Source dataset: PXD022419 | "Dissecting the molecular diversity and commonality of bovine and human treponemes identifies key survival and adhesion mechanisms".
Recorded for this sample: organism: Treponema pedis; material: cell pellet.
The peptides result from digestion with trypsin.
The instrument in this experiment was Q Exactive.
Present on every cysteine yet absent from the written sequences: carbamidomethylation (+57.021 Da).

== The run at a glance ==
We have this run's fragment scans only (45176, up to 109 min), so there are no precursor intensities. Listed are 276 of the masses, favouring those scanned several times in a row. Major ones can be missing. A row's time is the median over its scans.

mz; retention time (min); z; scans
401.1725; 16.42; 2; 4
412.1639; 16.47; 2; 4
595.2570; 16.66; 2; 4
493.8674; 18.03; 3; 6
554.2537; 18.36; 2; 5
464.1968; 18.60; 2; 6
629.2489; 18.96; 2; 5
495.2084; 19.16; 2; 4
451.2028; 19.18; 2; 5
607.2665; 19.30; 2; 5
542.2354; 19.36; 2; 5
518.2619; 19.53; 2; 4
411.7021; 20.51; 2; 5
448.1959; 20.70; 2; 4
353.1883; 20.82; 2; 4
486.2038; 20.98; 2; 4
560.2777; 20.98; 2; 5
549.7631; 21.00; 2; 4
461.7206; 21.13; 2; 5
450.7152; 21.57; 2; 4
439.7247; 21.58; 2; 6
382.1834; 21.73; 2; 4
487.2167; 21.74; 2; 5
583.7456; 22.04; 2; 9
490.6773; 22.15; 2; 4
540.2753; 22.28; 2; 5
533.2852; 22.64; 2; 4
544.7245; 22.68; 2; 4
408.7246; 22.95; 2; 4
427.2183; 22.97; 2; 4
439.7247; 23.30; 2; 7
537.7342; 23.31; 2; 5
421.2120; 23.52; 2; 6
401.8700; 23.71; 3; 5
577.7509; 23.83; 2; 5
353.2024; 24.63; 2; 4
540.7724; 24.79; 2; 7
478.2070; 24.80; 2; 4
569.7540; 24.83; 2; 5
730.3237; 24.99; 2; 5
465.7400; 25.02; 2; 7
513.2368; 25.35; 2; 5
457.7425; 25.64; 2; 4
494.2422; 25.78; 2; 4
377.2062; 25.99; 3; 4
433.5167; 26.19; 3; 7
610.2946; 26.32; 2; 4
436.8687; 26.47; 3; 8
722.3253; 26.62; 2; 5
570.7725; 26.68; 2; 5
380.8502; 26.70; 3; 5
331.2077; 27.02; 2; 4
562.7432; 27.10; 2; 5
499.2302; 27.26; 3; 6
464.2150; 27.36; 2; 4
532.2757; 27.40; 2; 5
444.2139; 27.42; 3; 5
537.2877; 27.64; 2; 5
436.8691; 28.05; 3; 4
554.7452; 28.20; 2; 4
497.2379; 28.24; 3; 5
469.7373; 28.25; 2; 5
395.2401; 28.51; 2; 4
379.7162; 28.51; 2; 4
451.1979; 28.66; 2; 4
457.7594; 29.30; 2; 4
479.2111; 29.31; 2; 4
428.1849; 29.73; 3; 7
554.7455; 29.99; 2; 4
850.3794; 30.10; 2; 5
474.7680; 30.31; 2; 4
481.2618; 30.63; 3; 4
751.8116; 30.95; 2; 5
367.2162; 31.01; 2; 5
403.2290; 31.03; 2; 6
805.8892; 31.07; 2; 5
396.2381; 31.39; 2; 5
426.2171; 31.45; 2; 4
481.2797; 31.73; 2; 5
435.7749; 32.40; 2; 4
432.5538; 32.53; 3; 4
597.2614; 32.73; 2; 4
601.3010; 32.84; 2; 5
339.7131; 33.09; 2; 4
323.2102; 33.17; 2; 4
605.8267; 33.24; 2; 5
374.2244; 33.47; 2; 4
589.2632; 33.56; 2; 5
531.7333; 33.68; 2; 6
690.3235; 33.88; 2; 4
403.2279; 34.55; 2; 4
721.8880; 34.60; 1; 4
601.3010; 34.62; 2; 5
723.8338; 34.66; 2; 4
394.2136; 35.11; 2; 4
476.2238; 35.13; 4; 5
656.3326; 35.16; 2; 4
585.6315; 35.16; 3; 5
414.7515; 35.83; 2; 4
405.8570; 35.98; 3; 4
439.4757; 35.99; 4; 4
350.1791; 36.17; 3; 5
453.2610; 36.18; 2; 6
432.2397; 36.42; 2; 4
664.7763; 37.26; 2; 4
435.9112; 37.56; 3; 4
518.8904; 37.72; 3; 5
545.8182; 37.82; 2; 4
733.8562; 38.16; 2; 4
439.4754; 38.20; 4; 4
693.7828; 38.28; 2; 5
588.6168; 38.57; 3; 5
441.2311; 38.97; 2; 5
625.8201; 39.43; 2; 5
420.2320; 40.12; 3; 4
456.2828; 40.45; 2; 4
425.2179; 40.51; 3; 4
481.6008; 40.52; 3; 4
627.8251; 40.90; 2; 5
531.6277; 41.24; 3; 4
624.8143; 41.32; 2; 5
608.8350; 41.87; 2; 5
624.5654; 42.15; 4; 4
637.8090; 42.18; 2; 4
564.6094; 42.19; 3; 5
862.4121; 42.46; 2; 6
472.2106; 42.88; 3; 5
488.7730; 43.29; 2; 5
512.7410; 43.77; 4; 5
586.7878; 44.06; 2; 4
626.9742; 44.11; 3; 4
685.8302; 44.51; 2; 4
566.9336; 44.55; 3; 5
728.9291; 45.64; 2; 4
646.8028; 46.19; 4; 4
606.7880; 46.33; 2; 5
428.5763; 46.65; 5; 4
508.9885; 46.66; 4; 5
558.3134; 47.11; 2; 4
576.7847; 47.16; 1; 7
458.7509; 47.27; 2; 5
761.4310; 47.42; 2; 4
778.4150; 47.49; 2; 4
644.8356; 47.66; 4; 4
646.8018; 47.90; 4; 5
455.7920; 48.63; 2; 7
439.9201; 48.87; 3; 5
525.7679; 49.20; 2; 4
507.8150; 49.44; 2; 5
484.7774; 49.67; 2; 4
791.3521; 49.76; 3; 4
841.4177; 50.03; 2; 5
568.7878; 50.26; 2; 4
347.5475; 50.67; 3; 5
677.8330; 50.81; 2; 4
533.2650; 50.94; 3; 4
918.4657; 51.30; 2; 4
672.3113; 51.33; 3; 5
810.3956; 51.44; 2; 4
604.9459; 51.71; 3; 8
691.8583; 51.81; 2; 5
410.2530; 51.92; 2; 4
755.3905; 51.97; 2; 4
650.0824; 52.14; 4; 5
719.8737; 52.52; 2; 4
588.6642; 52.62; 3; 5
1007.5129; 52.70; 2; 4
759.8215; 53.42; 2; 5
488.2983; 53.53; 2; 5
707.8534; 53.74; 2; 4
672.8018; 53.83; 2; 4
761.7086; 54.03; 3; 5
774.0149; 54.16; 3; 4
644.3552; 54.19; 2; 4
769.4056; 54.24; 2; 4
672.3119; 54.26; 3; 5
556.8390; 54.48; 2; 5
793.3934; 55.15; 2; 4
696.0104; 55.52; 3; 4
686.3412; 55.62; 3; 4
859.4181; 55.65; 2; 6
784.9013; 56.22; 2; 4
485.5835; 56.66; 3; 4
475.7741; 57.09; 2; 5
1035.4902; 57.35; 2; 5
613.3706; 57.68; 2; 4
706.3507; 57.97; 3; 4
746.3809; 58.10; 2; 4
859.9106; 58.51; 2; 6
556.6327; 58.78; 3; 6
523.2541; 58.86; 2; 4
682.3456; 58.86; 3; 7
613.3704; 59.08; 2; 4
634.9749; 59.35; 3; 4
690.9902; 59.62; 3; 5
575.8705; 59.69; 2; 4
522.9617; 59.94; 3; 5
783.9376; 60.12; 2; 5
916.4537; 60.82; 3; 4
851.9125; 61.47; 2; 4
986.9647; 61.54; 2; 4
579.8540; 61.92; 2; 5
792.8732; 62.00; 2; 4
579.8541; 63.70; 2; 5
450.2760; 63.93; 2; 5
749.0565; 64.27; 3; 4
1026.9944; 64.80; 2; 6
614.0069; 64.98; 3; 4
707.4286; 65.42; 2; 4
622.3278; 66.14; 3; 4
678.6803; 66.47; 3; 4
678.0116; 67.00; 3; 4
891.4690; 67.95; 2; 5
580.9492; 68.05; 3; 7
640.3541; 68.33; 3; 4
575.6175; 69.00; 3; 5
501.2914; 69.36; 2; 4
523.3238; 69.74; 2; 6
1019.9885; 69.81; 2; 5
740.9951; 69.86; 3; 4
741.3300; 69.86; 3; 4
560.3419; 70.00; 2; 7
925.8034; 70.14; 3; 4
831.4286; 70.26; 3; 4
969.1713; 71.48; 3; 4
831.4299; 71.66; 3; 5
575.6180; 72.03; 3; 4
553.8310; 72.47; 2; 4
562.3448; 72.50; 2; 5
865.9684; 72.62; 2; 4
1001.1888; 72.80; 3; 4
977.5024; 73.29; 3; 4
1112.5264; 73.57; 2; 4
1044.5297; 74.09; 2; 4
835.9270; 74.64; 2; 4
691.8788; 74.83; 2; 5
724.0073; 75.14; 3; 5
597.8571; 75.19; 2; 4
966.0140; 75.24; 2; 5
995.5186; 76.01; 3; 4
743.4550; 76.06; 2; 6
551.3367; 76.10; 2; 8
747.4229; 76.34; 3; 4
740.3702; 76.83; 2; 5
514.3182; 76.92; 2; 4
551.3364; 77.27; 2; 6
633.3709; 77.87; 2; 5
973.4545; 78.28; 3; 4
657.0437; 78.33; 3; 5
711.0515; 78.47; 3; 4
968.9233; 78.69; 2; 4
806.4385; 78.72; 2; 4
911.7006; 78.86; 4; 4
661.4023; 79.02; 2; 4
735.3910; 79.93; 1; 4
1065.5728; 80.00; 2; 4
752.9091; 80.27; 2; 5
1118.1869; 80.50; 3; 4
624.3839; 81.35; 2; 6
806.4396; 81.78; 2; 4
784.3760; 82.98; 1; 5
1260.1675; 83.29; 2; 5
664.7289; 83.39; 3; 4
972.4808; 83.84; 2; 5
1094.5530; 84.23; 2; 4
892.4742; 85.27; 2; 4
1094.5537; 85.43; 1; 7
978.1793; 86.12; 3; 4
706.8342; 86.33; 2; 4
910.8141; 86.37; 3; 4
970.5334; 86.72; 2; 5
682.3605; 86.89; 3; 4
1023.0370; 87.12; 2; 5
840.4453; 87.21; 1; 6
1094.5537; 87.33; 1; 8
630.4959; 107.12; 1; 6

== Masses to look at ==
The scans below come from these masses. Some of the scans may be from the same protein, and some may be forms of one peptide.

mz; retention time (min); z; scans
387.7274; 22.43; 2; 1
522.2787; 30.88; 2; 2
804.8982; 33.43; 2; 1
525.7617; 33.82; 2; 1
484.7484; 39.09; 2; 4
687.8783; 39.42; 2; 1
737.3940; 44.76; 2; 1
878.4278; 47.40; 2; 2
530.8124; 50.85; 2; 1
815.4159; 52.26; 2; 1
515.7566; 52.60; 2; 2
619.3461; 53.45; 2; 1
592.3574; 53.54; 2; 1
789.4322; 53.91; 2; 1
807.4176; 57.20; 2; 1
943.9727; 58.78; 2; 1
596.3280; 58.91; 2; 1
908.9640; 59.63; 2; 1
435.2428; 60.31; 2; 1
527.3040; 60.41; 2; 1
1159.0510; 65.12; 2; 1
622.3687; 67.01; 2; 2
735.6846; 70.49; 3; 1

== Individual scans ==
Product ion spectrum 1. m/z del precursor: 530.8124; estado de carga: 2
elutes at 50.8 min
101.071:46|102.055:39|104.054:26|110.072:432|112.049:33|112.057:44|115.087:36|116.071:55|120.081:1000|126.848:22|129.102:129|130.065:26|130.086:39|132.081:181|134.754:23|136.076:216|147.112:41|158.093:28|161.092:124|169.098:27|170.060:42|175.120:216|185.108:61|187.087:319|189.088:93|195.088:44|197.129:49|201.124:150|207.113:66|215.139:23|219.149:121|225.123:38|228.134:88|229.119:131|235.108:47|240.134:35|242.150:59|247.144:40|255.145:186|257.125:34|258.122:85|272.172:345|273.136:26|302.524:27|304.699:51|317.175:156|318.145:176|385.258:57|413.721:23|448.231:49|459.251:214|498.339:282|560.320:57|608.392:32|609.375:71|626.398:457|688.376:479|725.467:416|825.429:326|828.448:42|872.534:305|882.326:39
Call: TSFVQLIPR (prob. 99%)
Peak assignments: 175.120 is y1+, 272.172 is y2+, 385.258 is y3+, 498.339 is y4+, 626.398 is y5+, 725.467 is y6+, 872.534 is y7+, 189.088 is b2+, 158.093 is y1-NH3+, 255.145 is y2-NH3+, 609.375 is y5-NH3+, 318.145 is b3-H2O+, 161.092 is a2+, 207.113 is internal-SF-CO, 219.149 is internal-FV-CO, 228.134 is internal-VQ, 235.108 is internal-SF, 242.150 is internal-QL, 247.144 is internal-FV, 101.071 is Q immonium, 120.081 is F immonium

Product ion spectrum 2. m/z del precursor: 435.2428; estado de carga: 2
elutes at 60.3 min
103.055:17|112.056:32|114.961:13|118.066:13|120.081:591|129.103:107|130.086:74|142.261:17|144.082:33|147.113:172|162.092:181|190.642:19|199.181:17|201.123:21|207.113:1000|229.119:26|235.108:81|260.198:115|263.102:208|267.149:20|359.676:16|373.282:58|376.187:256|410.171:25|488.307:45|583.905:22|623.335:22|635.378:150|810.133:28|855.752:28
Call: SFFDLIK (prob. 90%)
Peak assignments: 147.113 is y1+, 260.198 is y2+, 373.282 is y3+, 488.307 is y4+, 635.378 is y5+, 235.108 is b2+, 129.103 is y1-H2O+, 130.086 is y1-NH3+, 207.113 is a2+, 201.123 is internal-DL-CO, 229.119 is internal-DL, 263.102 is internal-FD, 376.187 is internal-FDL, 410.171 is internal-FFD, 120.081 is F immonium

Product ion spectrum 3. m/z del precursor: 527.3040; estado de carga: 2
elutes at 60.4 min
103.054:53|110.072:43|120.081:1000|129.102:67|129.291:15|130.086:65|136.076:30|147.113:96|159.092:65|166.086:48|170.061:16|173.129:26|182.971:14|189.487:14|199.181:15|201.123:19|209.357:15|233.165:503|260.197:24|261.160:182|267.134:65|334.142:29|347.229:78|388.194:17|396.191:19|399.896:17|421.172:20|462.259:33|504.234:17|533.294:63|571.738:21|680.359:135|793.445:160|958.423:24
Call: FLLFADSLK (prob. 99%)
Peak assignments: 147.113 is y1+, 260.197 is y2+, 347.229 is y3+, 462.259 is y4+, 533.294 is y5+, 680.359 is y6+, 793.445 is y7+, 261.160 is b2+, 129.102 is y1-H2O+, 130.086 is y1-NH3+, 233.165 is a2+, 173.129 is internal-SL-CO, 201.123 is internal-SL, 334.142 is internal-FAD, 421.172 is internal-FADS, 120.081 is F immonium

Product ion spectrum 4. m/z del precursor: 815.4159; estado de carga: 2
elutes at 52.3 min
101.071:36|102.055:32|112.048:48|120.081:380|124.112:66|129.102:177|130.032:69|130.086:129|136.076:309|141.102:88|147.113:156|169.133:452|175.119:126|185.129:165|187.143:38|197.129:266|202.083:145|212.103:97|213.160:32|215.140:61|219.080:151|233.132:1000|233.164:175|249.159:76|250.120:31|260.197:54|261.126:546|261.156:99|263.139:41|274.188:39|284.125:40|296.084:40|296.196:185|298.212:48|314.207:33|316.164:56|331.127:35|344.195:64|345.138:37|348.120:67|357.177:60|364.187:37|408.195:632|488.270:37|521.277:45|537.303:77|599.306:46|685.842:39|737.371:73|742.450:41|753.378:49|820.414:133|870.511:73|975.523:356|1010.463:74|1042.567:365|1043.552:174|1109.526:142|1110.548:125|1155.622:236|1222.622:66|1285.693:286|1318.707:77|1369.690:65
Call: M[Oxidation]IFIVEQSENYIK (prob. 99%)
Peak assignments: 147.113 is y1+, 260.197 is y2+, 537.303 is y4+, 753.378 is y6+, 1010.463 is y8+, 1109.526 is y9+, 1222.622 is y10+, 1369.690 is y11+, 261.126 is b2+, 408.195 is b3+, 521.277 is b4+, 129.102 is y1-H2O+, 130.086 is y1-NH3+, 197.129 is b2-CH4SO+, 344.195 is b3-CH4SO+, 233.132 is a2+, 213.160 is internal-IV, 345.138 is internal-EQS, 357.177 is internal-VEQ, 101.071 is Q immonium, 102.055 is E immonium, 120.081 is F immonium, 136.076 is Y immonium

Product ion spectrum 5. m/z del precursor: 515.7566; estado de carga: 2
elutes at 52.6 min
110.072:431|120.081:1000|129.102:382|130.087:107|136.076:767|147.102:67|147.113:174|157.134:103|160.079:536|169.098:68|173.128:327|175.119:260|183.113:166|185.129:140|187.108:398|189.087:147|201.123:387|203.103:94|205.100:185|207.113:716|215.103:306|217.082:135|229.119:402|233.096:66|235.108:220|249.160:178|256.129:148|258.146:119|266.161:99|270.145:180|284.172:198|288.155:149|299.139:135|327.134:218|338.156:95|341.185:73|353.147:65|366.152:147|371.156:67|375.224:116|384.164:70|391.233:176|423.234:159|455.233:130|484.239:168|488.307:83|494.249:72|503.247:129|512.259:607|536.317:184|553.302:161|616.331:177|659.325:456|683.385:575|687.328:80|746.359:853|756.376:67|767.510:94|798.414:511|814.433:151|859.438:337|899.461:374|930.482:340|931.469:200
Call: MTDFLTFR (prob. 99%)
Peak assignments: 175.119 is y1+, 423.234 is y3+, 536.317 is y4+, 683.385 is y5+, 798.414 is y6+, 899.461 is y7+, 233.096 is b2+, 205.100 is a2+, 120.081 is F immonium
Probably co-isolated: IDVSSIALSFGGGGHK/3 at m/z 515.61, with 147.113 is y1+, 229.119 is b2+, 284.172 is y2+, 455.233 is y5+, 512.259 is y6+, 659.325 is y7+, 746.359 is y8+, 859.438 is y9+, 930.482 is y10+

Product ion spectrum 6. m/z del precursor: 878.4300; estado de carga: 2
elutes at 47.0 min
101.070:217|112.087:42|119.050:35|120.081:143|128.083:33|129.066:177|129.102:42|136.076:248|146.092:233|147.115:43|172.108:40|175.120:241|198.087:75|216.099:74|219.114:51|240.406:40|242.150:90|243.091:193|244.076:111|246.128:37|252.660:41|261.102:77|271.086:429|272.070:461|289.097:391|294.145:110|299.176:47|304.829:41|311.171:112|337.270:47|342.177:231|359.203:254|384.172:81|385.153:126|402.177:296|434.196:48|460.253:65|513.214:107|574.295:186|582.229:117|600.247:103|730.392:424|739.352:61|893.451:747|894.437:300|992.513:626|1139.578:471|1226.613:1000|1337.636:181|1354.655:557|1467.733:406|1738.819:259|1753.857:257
Call: QCLQSFVYGVNTPSR (prob. 99%)
Peak assignments: 175.120 is y1+, 359.203 is y3+, 460.253 is y4+, 574.295 is y5+, 730.392 is y7+, 893.451 is y8+, 992.513 is y9+, 1139.578 is y10+, 1226.613 is y11+, 1354.655 is y12+, 1467.733 is y13+, 289.097 is b2+, 402.177 is b3+, 342.177 is y3-NH3+, 1337.636 is y12-NH3+, 271.086 is b2-H2O+, 272.070 is b2-NH3+, 384.172 is b3-H2O+, 385.153 is b3-NH3+, 513.214 is b4-NH3+, 600.247 is b5-NH3+, 101.070 is a1+, 261.102 is a2+, 198.087 is internal-QS-H2O, 216.099 is internal-QS, 242.150 is internal-LQ, 112.087 is R-NH3 immonium, 120.081 is F immonium, 136.076 is Y immonium

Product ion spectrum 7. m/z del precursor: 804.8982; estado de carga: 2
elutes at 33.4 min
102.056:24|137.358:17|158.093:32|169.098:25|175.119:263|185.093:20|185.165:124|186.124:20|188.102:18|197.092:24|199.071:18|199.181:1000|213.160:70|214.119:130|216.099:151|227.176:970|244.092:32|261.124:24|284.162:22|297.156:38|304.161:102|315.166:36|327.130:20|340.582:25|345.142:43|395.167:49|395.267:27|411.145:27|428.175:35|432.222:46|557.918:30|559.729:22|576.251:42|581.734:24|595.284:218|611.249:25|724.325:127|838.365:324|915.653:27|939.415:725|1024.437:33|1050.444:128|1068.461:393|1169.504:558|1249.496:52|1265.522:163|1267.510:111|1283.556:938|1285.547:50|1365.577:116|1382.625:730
Call: ILVNTETNEYQER (prob. 99%)
Peak assignments: 175.119 is y1+, 304.161 is y2+, 432.222 is y3+, 595.284 is y4+, 724.325 is y5+, 838.365 is y6+, 939.415 is y7+, 1068.461 is y8+, 1169.504 is y9+, 1283.556 is y10+, 1382.625 is y11+, 227.176 is b2+, 158.093 is y1-NH3+, 1050.444 is y8-H2O+, 576.251 is y9-H2O++, 1265.522 is y10-H2O+, 1365.577 is y11-NH3+, 199.181 is a2+, 185.165 is internal-LV-CO, 186.124 is internal-VN-CO, 188.102 is internal-NT-CO, 213.160 is internal-LV, 214.119 is internal-VN, 216.099 is internal-NT, 244.092 is internal-NE, 297.156 is internal-VNT-H2O, 315.166 is internal-VNT, 327.130 is internal-NTE-H2O, 345.142 is internal-NTE, 102.056 is E immonium

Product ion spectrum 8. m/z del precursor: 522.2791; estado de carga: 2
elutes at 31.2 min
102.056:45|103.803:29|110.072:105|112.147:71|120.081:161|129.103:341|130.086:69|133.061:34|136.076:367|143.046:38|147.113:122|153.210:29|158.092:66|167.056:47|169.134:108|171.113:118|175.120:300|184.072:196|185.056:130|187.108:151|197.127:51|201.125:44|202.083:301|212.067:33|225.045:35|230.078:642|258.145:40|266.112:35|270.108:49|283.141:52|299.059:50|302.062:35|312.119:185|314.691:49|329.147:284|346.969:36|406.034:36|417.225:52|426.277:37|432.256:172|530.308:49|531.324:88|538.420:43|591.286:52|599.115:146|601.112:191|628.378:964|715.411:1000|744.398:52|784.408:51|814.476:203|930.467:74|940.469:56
Call: NDVSPVSGLR (prob. 99%)
Peak assignments: 175.120 is y1+, 432.256 is y4+, 531.324 is y5+, 628.378 is y6+, 314.691 is y6++, 715.411 is y7+, 814.476 is y8+, 230.078 is b2+, 329.147 is b3+, 158.092 is y1-NH3+, 212.067 is b2-H2O+, 312.119 is b3-NH3+, 202.083 is a2+, 169.134 is internal-PV-CO, 171.113 is internal-GL, 187.108 is internal-VS, 197.127 is internal-PV, 258.145 is internal-SGL

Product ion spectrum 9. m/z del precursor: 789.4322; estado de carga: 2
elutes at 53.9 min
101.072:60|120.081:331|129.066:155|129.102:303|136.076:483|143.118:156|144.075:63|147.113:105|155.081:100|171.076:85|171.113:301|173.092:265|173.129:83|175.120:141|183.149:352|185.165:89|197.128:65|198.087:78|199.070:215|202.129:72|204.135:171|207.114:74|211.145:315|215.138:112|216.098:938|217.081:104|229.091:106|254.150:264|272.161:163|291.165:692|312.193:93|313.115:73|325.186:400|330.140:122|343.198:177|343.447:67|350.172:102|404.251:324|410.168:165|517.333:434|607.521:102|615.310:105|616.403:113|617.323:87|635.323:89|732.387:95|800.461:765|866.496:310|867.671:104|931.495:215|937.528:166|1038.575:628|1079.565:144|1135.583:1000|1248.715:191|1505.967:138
Call: TNNPITASYVLISGK (prob. 99%)
Peak assignments: 147.113 is y1+, 204.135 is y2+, 291.165 is y3+, 404.251 is y4+, 517.333 is y5+, 616.403 is y6+, 866.496 is y8+, 937.528 is y9+, 1038.575 is y10+, 1248.715 is y12+, 216.098 is b2+, 330.140 is b3+, 129.102 is y1-H2O+, 198.087 is b2-H2O+, 199.070 is b2-NH3+, 313.115 is b3-NH3+, 410.168 is b4-NH3+, 155.081 is internal-TA-H2O, 173.092 is internal-TA, 183.149 is internal-PI-CO, 197.128 is internal-IT-H2O, 211.145 is internal-PI, 215.138 is internal-IT, 229.091 is internal-NN, 312.193 is internal-PIT, 325.186 is internal-NPI, 350.172 is internal-SYV, 136.076 is Y immonium

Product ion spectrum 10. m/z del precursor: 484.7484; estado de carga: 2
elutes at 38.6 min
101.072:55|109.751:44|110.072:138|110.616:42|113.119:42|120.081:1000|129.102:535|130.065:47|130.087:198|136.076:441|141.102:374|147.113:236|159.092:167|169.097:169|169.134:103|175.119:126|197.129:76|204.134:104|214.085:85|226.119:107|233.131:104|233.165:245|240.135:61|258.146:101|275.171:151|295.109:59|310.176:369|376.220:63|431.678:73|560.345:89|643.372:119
Call: not identified

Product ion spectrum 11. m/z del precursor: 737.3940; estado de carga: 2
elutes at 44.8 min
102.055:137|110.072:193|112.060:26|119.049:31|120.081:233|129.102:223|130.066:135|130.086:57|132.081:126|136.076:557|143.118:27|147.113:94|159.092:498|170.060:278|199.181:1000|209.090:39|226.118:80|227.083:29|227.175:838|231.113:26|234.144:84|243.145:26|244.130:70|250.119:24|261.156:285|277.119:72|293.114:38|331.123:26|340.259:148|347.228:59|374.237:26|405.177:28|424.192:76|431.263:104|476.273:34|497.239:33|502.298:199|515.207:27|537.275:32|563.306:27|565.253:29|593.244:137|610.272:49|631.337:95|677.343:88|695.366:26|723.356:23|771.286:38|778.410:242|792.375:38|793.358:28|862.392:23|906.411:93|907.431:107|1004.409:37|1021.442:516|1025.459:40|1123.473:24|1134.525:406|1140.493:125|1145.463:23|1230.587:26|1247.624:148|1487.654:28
Call: LIIIDNDNSELSK (prob. 99%)
Peak assignments: 147.113 is y1+, 234.144 is y2+, 347.228 is y3+, 476.273 is y4+, 563.306 is y5+, 677.343 is y6+, 792.375 is y7+, 906.411 is y8+, 1021.442 is y9+, 1134.525 is y10+, 1247.624 is y11+, 227.175 is b2+, 340.259 is b3+, 129.102 is y1-H2O+, 130.086 is y1-NH3+, 1004.409 is y9-NH3+, 1230.587 is y11-NH3+, 199.181 is a2+, 331.123 is internal-NSE, 102.055 is E immonium
Probably co-isolated: WGGTAHISSENYEFEAGINK/3 at m/z 737.34, with 261.156 is y2+, 374.237 is y3+, 431.263 is y4+, 502.298 is y5+, 610.272 is b6+, 631.337 is y6+, 723.356 is b7+, 778.410 is y7+

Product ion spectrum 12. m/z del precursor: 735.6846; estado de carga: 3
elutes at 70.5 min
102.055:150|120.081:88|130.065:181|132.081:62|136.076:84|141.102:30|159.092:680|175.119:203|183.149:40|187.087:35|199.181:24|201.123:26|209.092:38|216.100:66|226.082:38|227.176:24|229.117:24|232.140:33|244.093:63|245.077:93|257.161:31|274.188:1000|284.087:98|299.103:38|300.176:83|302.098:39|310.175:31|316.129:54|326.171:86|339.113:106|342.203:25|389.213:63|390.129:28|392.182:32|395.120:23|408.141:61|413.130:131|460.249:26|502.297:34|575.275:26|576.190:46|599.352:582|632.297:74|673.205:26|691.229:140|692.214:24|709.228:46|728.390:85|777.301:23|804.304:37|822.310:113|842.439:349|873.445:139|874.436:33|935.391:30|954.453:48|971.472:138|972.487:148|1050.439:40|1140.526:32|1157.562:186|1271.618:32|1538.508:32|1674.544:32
Call: EGDEYDILIWENEPIDVR (prob. 99%)
Peak assignments: 175.119 is y1+, 274.188 is y2+, 389.213 is y3+, 502.297 is y4+, 599.352 is y5+, 300.176 is y5++, 728.390 is y6+, 842.439 is y7+, 971.472 is y8+, 1157.562 is y9+, 302.098 is b3+, 709.228 is b6+, 822.310 is b7+, 935.391 is b8+, 257.161 is y2-NH3+, 954.453 is y8-NH3+, 1140.526 is y9-NH3+, 284.087 is b3-H2O+, 413.130 is b4-H2O+, 576.190 is b5-H2O+, 691.229 is b6-H2O+, 804.304 is b7-H2O+, 102.055 is a1+, 199.181 is internal-IL-CO, 201.123 is internal-DI-CO, 226.082 is internal-EN-H2O, 227.176 is internal-IL, 229.117 is internal-DI, 244.093 is internal-EN, 245.077 is internal-DE, 316.129 is internal-WE, 326.171 is internal-PID, 342.203 is internal-DIL, 390.129 is internal-DEY-H2O, 392.182 is internal-YDI, 408.141 is internal-DEY, 136.076 is Y immonium, 159.092 is W immonium
Probably co-isolated: STCM[Oxidation]PVMGVAAIVGLAGDVEGR/3 at m/z 736.03, with 232.140 is y2+, 460.249 is y4+, 575.275 is y5+, 632.297 is y6+, 873.445 is y9+, 1050.439 is b10+

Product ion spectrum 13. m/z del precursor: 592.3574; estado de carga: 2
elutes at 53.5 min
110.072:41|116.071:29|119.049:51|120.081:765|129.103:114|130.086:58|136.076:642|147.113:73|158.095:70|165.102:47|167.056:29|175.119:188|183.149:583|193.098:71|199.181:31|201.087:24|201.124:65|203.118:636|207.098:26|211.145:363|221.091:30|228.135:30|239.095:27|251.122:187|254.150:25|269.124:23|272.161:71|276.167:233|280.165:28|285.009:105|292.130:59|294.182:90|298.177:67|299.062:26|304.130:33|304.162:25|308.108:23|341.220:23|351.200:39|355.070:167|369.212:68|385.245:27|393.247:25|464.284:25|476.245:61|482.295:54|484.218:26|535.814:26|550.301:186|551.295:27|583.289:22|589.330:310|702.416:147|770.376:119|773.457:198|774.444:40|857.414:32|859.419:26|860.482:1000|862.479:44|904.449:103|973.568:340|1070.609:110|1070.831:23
Call: IPLSAIIAETR (prob. 99%)
Peak assignments: 175.119 is y1+, 276.167 is y2+, 476.245 is y4+, 589.330 is y5+, 702.416 is y6+, 773.457 is y7+, 860.482 is y8+, 973.568 is y9+, 535.814 is y10++, 211.145 is b2+, 482.295 is b5+, 158.095 is y1-NH3+, 393.247 is b4-H2O+, 464.284 is b5-H2O+, 183.149 is a2+, 201.087 is internal-AE, 201.124 is internal-LS, 254.150 is internal-LSA-H2O, 272.161 is internal-LSA, 280.165 is internal-PLS-H2O, 298.177 is internal-PLS, 369.212 is internal-PLSA, 385.245 is internal-LSAI

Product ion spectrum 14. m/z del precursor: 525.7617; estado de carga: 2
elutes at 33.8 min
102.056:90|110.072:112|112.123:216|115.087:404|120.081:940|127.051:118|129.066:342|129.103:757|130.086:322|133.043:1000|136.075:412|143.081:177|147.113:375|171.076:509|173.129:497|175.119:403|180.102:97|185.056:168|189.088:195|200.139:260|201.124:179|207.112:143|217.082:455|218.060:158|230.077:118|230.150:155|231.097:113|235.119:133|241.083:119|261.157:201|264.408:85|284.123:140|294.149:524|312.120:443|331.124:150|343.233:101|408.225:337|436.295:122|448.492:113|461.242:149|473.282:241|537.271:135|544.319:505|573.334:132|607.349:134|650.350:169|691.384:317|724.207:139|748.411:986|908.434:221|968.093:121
Call: AACGFAANLR (prob. 99%)
Peak assignments: 175.119 is y1+, 473.282 is y4+, 544.319 is y5+, 691.384 is y6+, 748.411 is y7+, 908.434 is y8+, 143.081 is b2+, 115.087 is a2+, 120.081 is F immonium, 133.043 is C(cam) immonium

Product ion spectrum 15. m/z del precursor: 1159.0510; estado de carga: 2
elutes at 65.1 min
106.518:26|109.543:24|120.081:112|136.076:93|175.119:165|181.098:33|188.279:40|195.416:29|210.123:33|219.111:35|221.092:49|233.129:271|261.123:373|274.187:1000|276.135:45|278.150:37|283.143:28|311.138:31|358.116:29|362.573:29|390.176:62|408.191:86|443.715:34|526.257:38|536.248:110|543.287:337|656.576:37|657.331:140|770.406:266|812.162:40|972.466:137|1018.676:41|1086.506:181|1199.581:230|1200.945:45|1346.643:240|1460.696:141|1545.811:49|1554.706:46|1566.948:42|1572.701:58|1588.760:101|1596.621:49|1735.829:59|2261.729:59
Call: YGTPYFQNFINSDLNPGDVR (prob. 99%)
Peak assignments: 175.119 is y1+, 274.187 is y2+, 543.287 is y5+, 657.331 is y6+, 770.406 is y7+, 972.466 is y9+, 1086.506 is y10+, 1199.581 is y11+, 1346.643 is y12+, 1460.696 is y13+, 1588.760 is y14+, 1735.829 is y15+, 221.092 is b2+, 526.257 is y5-NH3+, 233.129 is internal-PY-CO, 261.123 is internal-PY, 283.143 is internal-YF-CO, 311.138 is internal-YF, 390.176 is internal-FQN, 408.191 is internal-PYF, 536.248 is internal-PYFQ, 120.081 is F immonium, 136.076 is Y immonium

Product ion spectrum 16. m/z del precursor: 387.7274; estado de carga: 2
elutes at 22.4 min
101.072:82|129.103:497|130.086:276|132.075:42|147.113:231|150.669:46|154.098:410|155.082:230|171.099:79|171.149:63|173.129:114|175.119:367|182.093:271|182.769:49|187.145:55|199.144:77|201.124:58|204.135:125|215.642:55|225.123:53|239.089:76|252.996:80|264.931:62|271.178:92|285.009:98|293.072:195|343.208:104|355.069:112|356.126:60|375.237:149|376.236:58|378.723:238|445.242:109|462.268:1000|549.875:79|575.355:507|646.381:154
Call: QAISSIR (prob. 90%)
Peak assignments: 175.119 is y1+, 375.237 is y3+, 462.268 is y4+, 575.355 is y5+, 646.381 is y6+, 271.178 is y2-NH3+, 445.242 is y4-NH3+, 182.093 is b2-H2O+, 101.072 is a1+, 378.723 is parent-H2O++, 173.129 is internal-IS-CO, 201.124 is internal-IS

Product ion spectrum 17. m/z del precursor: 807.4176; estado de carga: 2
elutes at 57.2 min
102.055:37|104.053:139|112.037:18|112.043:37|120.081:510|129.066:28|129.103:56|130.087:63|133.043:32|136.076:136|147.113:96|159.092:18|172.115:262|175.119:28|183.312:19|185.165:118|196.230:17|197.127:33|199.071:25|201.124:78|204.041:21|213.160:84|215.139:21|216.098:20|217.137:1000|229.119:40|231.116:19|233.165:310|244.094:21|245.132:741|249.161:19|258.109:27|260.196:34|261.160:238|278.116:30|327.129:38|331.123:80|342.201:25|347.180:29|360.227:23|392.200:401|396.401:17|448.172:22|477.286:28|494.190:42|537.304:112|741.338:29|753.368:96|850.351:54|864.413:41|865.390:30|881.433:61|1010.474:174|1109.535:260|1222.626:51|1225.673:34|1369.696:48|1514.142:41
Compared with scan 4, this peptide measures about 16.00 Da lighter. The peaks in common include scan 4's y1+, y2+, y4+, y6+, y8+, y9+, y10+ and y11+. Moved by the same mass: scan 4's b2+ to 245.132, b3+ to 392.200.
Call: MIFIVEQSENYIK (prob. 99%)
Peak assignments: 147.113 is y1+, 260.196 is y2+, 537.304 is y4+, 753.368 is y6+, 881.433 is y7+, 1010.474 is y8+, 1109.535 is y9+, 1222.626 is y10+, 1369.696 is y11+, 245.132 is b2+, 392.200 is b3+, 129.103 is y1-H2O+, 130.087 is y1-NH3+, 864.413 is y7-NH3+, 217.137 is a2+, 185.165 is internal-IV-CO, 201.124 is internal-VE-CO, 213.160 is internal-IV, 216.098 is internal-QS, 229.119 is internal-VE, 233.165 is internal-IF-CO, 244.094 is internal-EN, 258.109 is internal-EQ, 261.160 is internal-IF, 331.123 is internal-SEN, 342.201 is internal-IVE, 360.227 is internal-FIV, 494.190 is internal-SENY, 102.055 is E immonium, 104.053 is M immonium, 120.081 is F immonium, 136.076 is Y immonium

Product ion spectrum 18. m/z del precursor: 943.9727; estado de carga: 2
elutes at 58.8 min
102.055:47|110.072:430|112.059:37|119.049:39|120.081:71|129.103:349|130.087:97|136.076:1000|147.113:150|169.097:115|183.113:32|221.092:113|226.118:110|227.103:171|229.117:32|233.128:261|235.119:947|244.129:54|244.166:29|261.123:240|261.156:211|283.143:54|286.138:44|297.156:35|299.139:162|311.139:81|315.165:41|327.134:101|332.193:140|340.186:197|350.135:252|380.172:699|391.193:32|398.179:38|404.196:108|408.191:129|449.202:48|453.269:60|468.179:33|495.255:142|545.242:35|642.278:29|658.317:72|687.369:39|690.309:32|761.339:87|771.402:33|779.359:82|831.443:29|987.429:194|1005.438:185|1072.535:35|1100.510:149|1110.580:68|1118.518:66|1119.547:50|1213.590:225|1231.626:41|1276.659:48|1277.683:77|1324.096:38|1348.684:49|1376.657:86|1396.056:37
Call: YGEVYPAIYNLTVCPK (prob. 90%)
Peak assignments: 147.113 is y1+, 244.166 is y2+, 404.196 is y3+, 831.443 is y7+, 221.092 is b2+, 350.135 is b3+, 449.202 is b4+, 129.103 is y1-H2O+, 130.087 is y1-NH3+, 286.138 is internal-GEV, 102.055 is E immonium, 136.076 is Y immonium
Probably co-isolated: HPYFYAPELLYYANK/2 at m/z 944.97, with 235.119 is b2+, 261.156 is y2+, 332.193 is y3+, 495.255 is y4+, 658.317 is y5+, 771.402 is y6+, 1110.580 is y9+

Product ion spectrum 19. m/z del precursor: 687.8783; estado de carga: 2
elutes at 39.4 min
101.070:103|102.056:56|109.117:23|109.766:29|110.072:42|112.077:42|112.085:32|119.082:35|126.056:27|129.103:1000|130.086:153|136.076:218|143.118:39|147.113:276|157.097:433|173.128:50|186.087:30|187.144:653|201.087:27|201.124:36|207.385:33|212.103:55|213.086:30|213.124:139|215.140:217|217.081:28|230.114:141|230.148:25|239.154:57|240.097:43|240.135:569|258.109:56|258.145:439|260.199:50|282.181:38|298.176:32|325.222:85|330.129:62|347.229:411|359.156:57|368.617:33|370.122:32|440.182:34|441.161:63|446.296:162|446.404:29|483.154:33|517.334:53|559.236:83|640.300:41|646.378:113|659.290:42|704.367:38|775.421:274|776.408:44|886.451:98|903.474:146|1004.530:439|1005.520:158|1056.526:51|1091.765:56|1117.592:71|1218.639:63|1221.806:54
Call: no reliable match

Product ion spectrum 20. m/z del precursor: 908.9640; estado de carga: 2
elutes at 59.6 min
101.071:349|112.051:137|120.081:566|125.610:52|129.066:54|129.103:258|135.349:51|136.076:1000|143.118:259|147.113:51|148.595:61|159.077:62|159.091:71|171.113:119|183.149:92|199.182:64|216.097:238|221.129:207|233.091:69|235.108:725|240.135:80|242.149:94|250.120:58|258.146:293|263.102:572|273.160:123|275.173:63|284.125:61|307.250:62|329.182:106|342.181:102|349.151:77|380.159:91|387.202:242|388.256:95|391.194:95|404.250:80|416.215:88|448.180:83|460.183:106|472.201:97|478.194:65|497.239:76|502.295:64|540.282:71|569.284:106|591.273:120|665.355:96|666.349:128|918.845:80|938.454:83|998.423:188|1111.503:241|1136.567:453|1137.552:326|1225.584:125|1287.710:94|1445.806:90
Call: GLYSFLPTSADYNLQK (prob. 95%)
Peak assignments: 147.113 is y1+, 275.173 is y2+, 388.256 is y3+, 502.295 is y4+, 665.355 is y5+, 938.454 is y8+, 1136.567 is y10+, 171.113 is b2+, 129.103 is y1-H2O+, 258.146 is y2-NH3+, 143.118 is a2+, 472.201 is internal-PTSAD, 101.071 is Q immonium, 120.081 is F immonium, 136.076 is Y immonium

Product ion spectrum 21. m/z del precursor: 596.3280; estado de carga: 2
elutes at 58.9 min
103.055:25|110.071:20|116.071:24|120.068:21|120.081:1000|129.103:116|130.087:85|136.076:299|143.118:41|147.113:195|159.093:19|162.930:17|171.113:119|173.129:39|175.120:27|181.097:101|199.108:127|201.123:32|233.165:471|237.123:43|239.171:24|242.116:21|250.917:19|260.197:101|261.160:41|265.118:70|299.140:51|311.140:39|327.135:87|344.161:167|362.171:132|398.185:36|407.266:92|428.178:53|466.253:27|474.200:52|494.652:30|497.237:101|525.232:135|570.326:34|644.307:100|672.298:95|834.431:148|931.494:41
Call: LFPTYYFIK (prob. 99%)
Peak assignments: 147.113 is y1+, 260.197 is y2+, 407.266 is y3+, 570.326 is y4+, 931.494 is y7+, 466.253 is y7++, 261.160 is b2+, 129.103 is y1-H2O+, 130.087 is y1-NH3+, 233.165 is a2+, 171.113 is internal-PT-CO, 181.097 is internal-PT-H2O, 199.108 is internal-PT, 237.123 is internal-TY-CO, 265.118 is internal-TY, 299.140 is internal-YY-CO, 311.140 is internal-YF, 327.135 is internal-YY, 344.161 is internal-PTY-H2O, 362.171 is internal-PTY, 474.200 is internal-YYF, 525.232 is internal-PTYY, 120.081 is F immonium, 136.076 is Y immonium

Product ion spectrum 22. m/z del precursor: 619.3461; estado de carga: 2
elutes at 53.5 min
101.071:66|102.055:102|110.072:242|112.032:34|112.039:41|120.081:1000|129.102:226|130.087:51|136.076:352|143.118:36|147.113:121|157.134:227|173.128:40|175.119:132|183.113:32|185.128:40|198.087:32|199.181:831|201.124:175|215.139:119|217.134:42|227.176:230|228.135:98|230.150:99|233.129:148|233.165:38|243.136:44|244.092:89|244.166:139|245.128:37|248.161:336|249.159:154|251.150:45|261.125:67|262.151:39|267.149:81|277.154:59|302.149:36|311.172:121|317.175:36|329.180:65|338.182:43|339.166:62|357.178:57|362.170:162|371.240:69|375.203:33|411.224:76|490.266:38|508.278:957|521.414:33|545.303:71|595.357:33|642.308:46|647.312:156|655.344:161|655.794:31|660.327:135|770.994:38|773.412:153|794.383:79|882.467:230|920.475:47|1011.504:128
Call: LLEGGLFPYTK (prob. 99%)
Peak assignments: 147.113 is y1+, 248.161 is y2+, 411.224 is y3+, 508.278 is y4+, 655.344 is y5+, 882.467 is y8+, 227.176 is b2+, 129.102 is y1-H2O+, 130.087 is y1-NH3+, 230.150 is y2-H2O+, 490.266 is y4-H2O+, 199.181 is a2+, 215.139 is internal-LE-CO, 217.134 is internal-FP-CO, 228.135 is internal-GGL, 233.129 is internal-PY-CO, 243.136 is internal-LE, 244.092 is internal-EGG, 245.128 is internal-FP, 261.125 is internal-PY, 357.178 is internal-LEGG, 362.170 is internal-PYT, 375.203 is internal-GGLF, 102.055 is E immonium, 120.081 is F immonium, 136.076 is Y immonium

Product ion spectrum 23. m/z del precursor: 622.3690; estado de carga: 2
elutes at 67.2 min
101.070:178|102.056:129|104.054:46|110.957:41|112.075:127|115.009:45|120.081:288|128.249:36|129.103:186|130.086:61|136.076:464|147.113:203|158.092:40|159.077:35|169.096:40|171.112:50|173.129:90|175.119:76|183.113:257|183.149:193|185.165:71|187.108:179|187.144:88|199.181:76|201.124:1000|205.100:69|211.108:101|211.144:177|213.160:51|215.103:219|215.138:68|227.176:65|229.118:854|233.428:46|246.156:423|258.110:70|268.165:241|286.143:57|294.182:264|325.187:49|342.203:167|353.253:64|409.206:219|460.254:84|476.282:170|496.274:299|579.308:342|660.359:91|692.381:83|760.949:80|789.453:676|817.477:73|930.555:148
Call: EVLLPLGIDFK (prob. 99%)
Peak assignments: 147.113 is y1+, 294.182 is y2+, 409.206 is y3+, 579.308 is y5+, 789.453 is y7+, 229.118 is b2+, 342.203 is b3+, 129.103 is y1-H2O+, 130.086 is y1-NH3+, 211.108 is b2-H2O+, 102.056 is a1+, 201.124 is a2+, 171.112 is internal-LG, 183.149 is internal-LP-CO, 185.165 is internal-VL-CO, 199.181 is internal-LL-CO, 211.144 is internal-LP, 213.160 is internal-VL, 227.176 is internal-LL, 268.165 is internal-PLG, 496.274 is internal-PLGID, 120.081 is F immonium

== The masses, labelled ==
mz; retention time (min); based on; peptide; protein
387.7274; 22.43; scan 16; QAISSIR; DUF2225 domain-containing protein (S5ZZB8)
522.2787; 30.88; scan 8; NDVSPVSGLR; ABC-2 type transporter transmembrane domain-containing protein (S6A864)
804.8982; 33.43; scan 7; ILVNTETNEYQER; efp
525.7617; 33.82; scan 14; AACGFAANLR; ABC transporter ATP-binding protein/permease (S5ZUQ6)
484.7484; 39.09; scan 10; unlabelled; -
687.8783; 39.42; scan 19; unlabelled; -
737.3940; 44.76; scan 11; LIIIDNDNSELSK; ABC-2 type transporter transmembrane domain-containing protein (S6A864)
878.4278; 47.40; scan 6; QCLQSFVYGVNTPSR; nrdD
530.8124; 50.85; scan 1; TSFVQLIPR; ABC transporter ATP-binding protein/permease (S5ZUQ6)
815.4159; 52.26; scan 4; M[Oxidation]IFIVEQSENYIK; efp
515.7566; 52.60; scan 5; MTDFLTFR; rnfC
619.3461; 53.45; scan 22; LLEGGLFPYTK; nrdD
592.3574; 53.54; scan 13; IPLSAIIAETR; rnfC
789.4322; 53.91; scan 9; TNNPITASYVLISGK; rnfC
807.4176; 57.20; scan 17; MIFIVEQSENYIK; efp
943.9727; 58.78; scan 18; YGEVYPAIYNLTVCPK; DUF2225 domain-containing protein (S5ZZB8)
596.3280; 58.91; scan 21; LFPTYYFIK; ABC-2 type transporter transmembrane domain-containing protein (S6A864)
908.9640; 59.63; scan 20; GLYSFLPTSADYNLQK; Uncharacterized protein (S6A4V1)
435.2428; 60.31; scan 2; SFFDLIK; Uncharacterized protein (S6A4V1)
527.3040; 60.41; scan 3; FLLFADSLK; ABC-2 type transporter transmembrane domain-containing protein (S6A864)
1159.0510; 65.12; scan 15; YGTPYFQNFINSDLNPGDVR; nrdD
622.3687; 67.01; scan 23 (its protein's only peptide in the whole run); EVLLPLGIDFK; Type 11 methyltransferase (S6A3R3) (rests on one peptide)
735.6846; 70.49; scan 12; EGDEYDILIWENEPIDVR; efp

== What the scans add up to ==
- Scans 1 and 14: 2 peptides of ABC transporter ATP-binding protein/permease (TPE_1435, S5ZUQ6, Treponema pedis). These scans cover residues 81-90 and 380-388 of its 579 residues.
- Scans 2 and 20: 2 peptides of Uncharacterized protein (TPE_2337, S6A4V1, Treponema pedis). These scans cover residues 60-75 and 170-176 of its 268 residues.
- Scans 3, 8, 11 and 21: 4 peptides of ABC-2 type transporter transmembrane domain-containing protein (TPE_0788, S6A864, Treponema pedis). These scans cover residues 50-62, 145-153, 224-233 and 335-343 of its 389 residues.
- Scans 4, 7, 12 and 17: 3 peptides of Elongation factor P (efp, S6A0Q8, Treponema pedis). These scans cover residues 107-124, 129-141 and 172-184 of its 187 residues.
- Scans 5, 9 and 13: 3 peptides of Putative NADH dehydrogenase (Ubiquinone),subunit RnfC (rnfC, S6A1U9, Treponema pedis). These scans cover residues 1-8, 267-281 and 408-418 of its 427 residues.
- Scans 6, 15 and 22: 3 peptides of Anaerobic ribonucleoside triphosphate reductase (nrdD, S6A8W9, Treponema pedis). These scans cover residues 282-296, 390-409 and 484-494 of its 706 residues.
- Scans 16 and 18: 2 peptides of DUF2225 domain-containing protein (TPE_1077, S5ZZB8, Treponema pedis). These scans cover residues 64-79 and 153-159 of its 293 residues.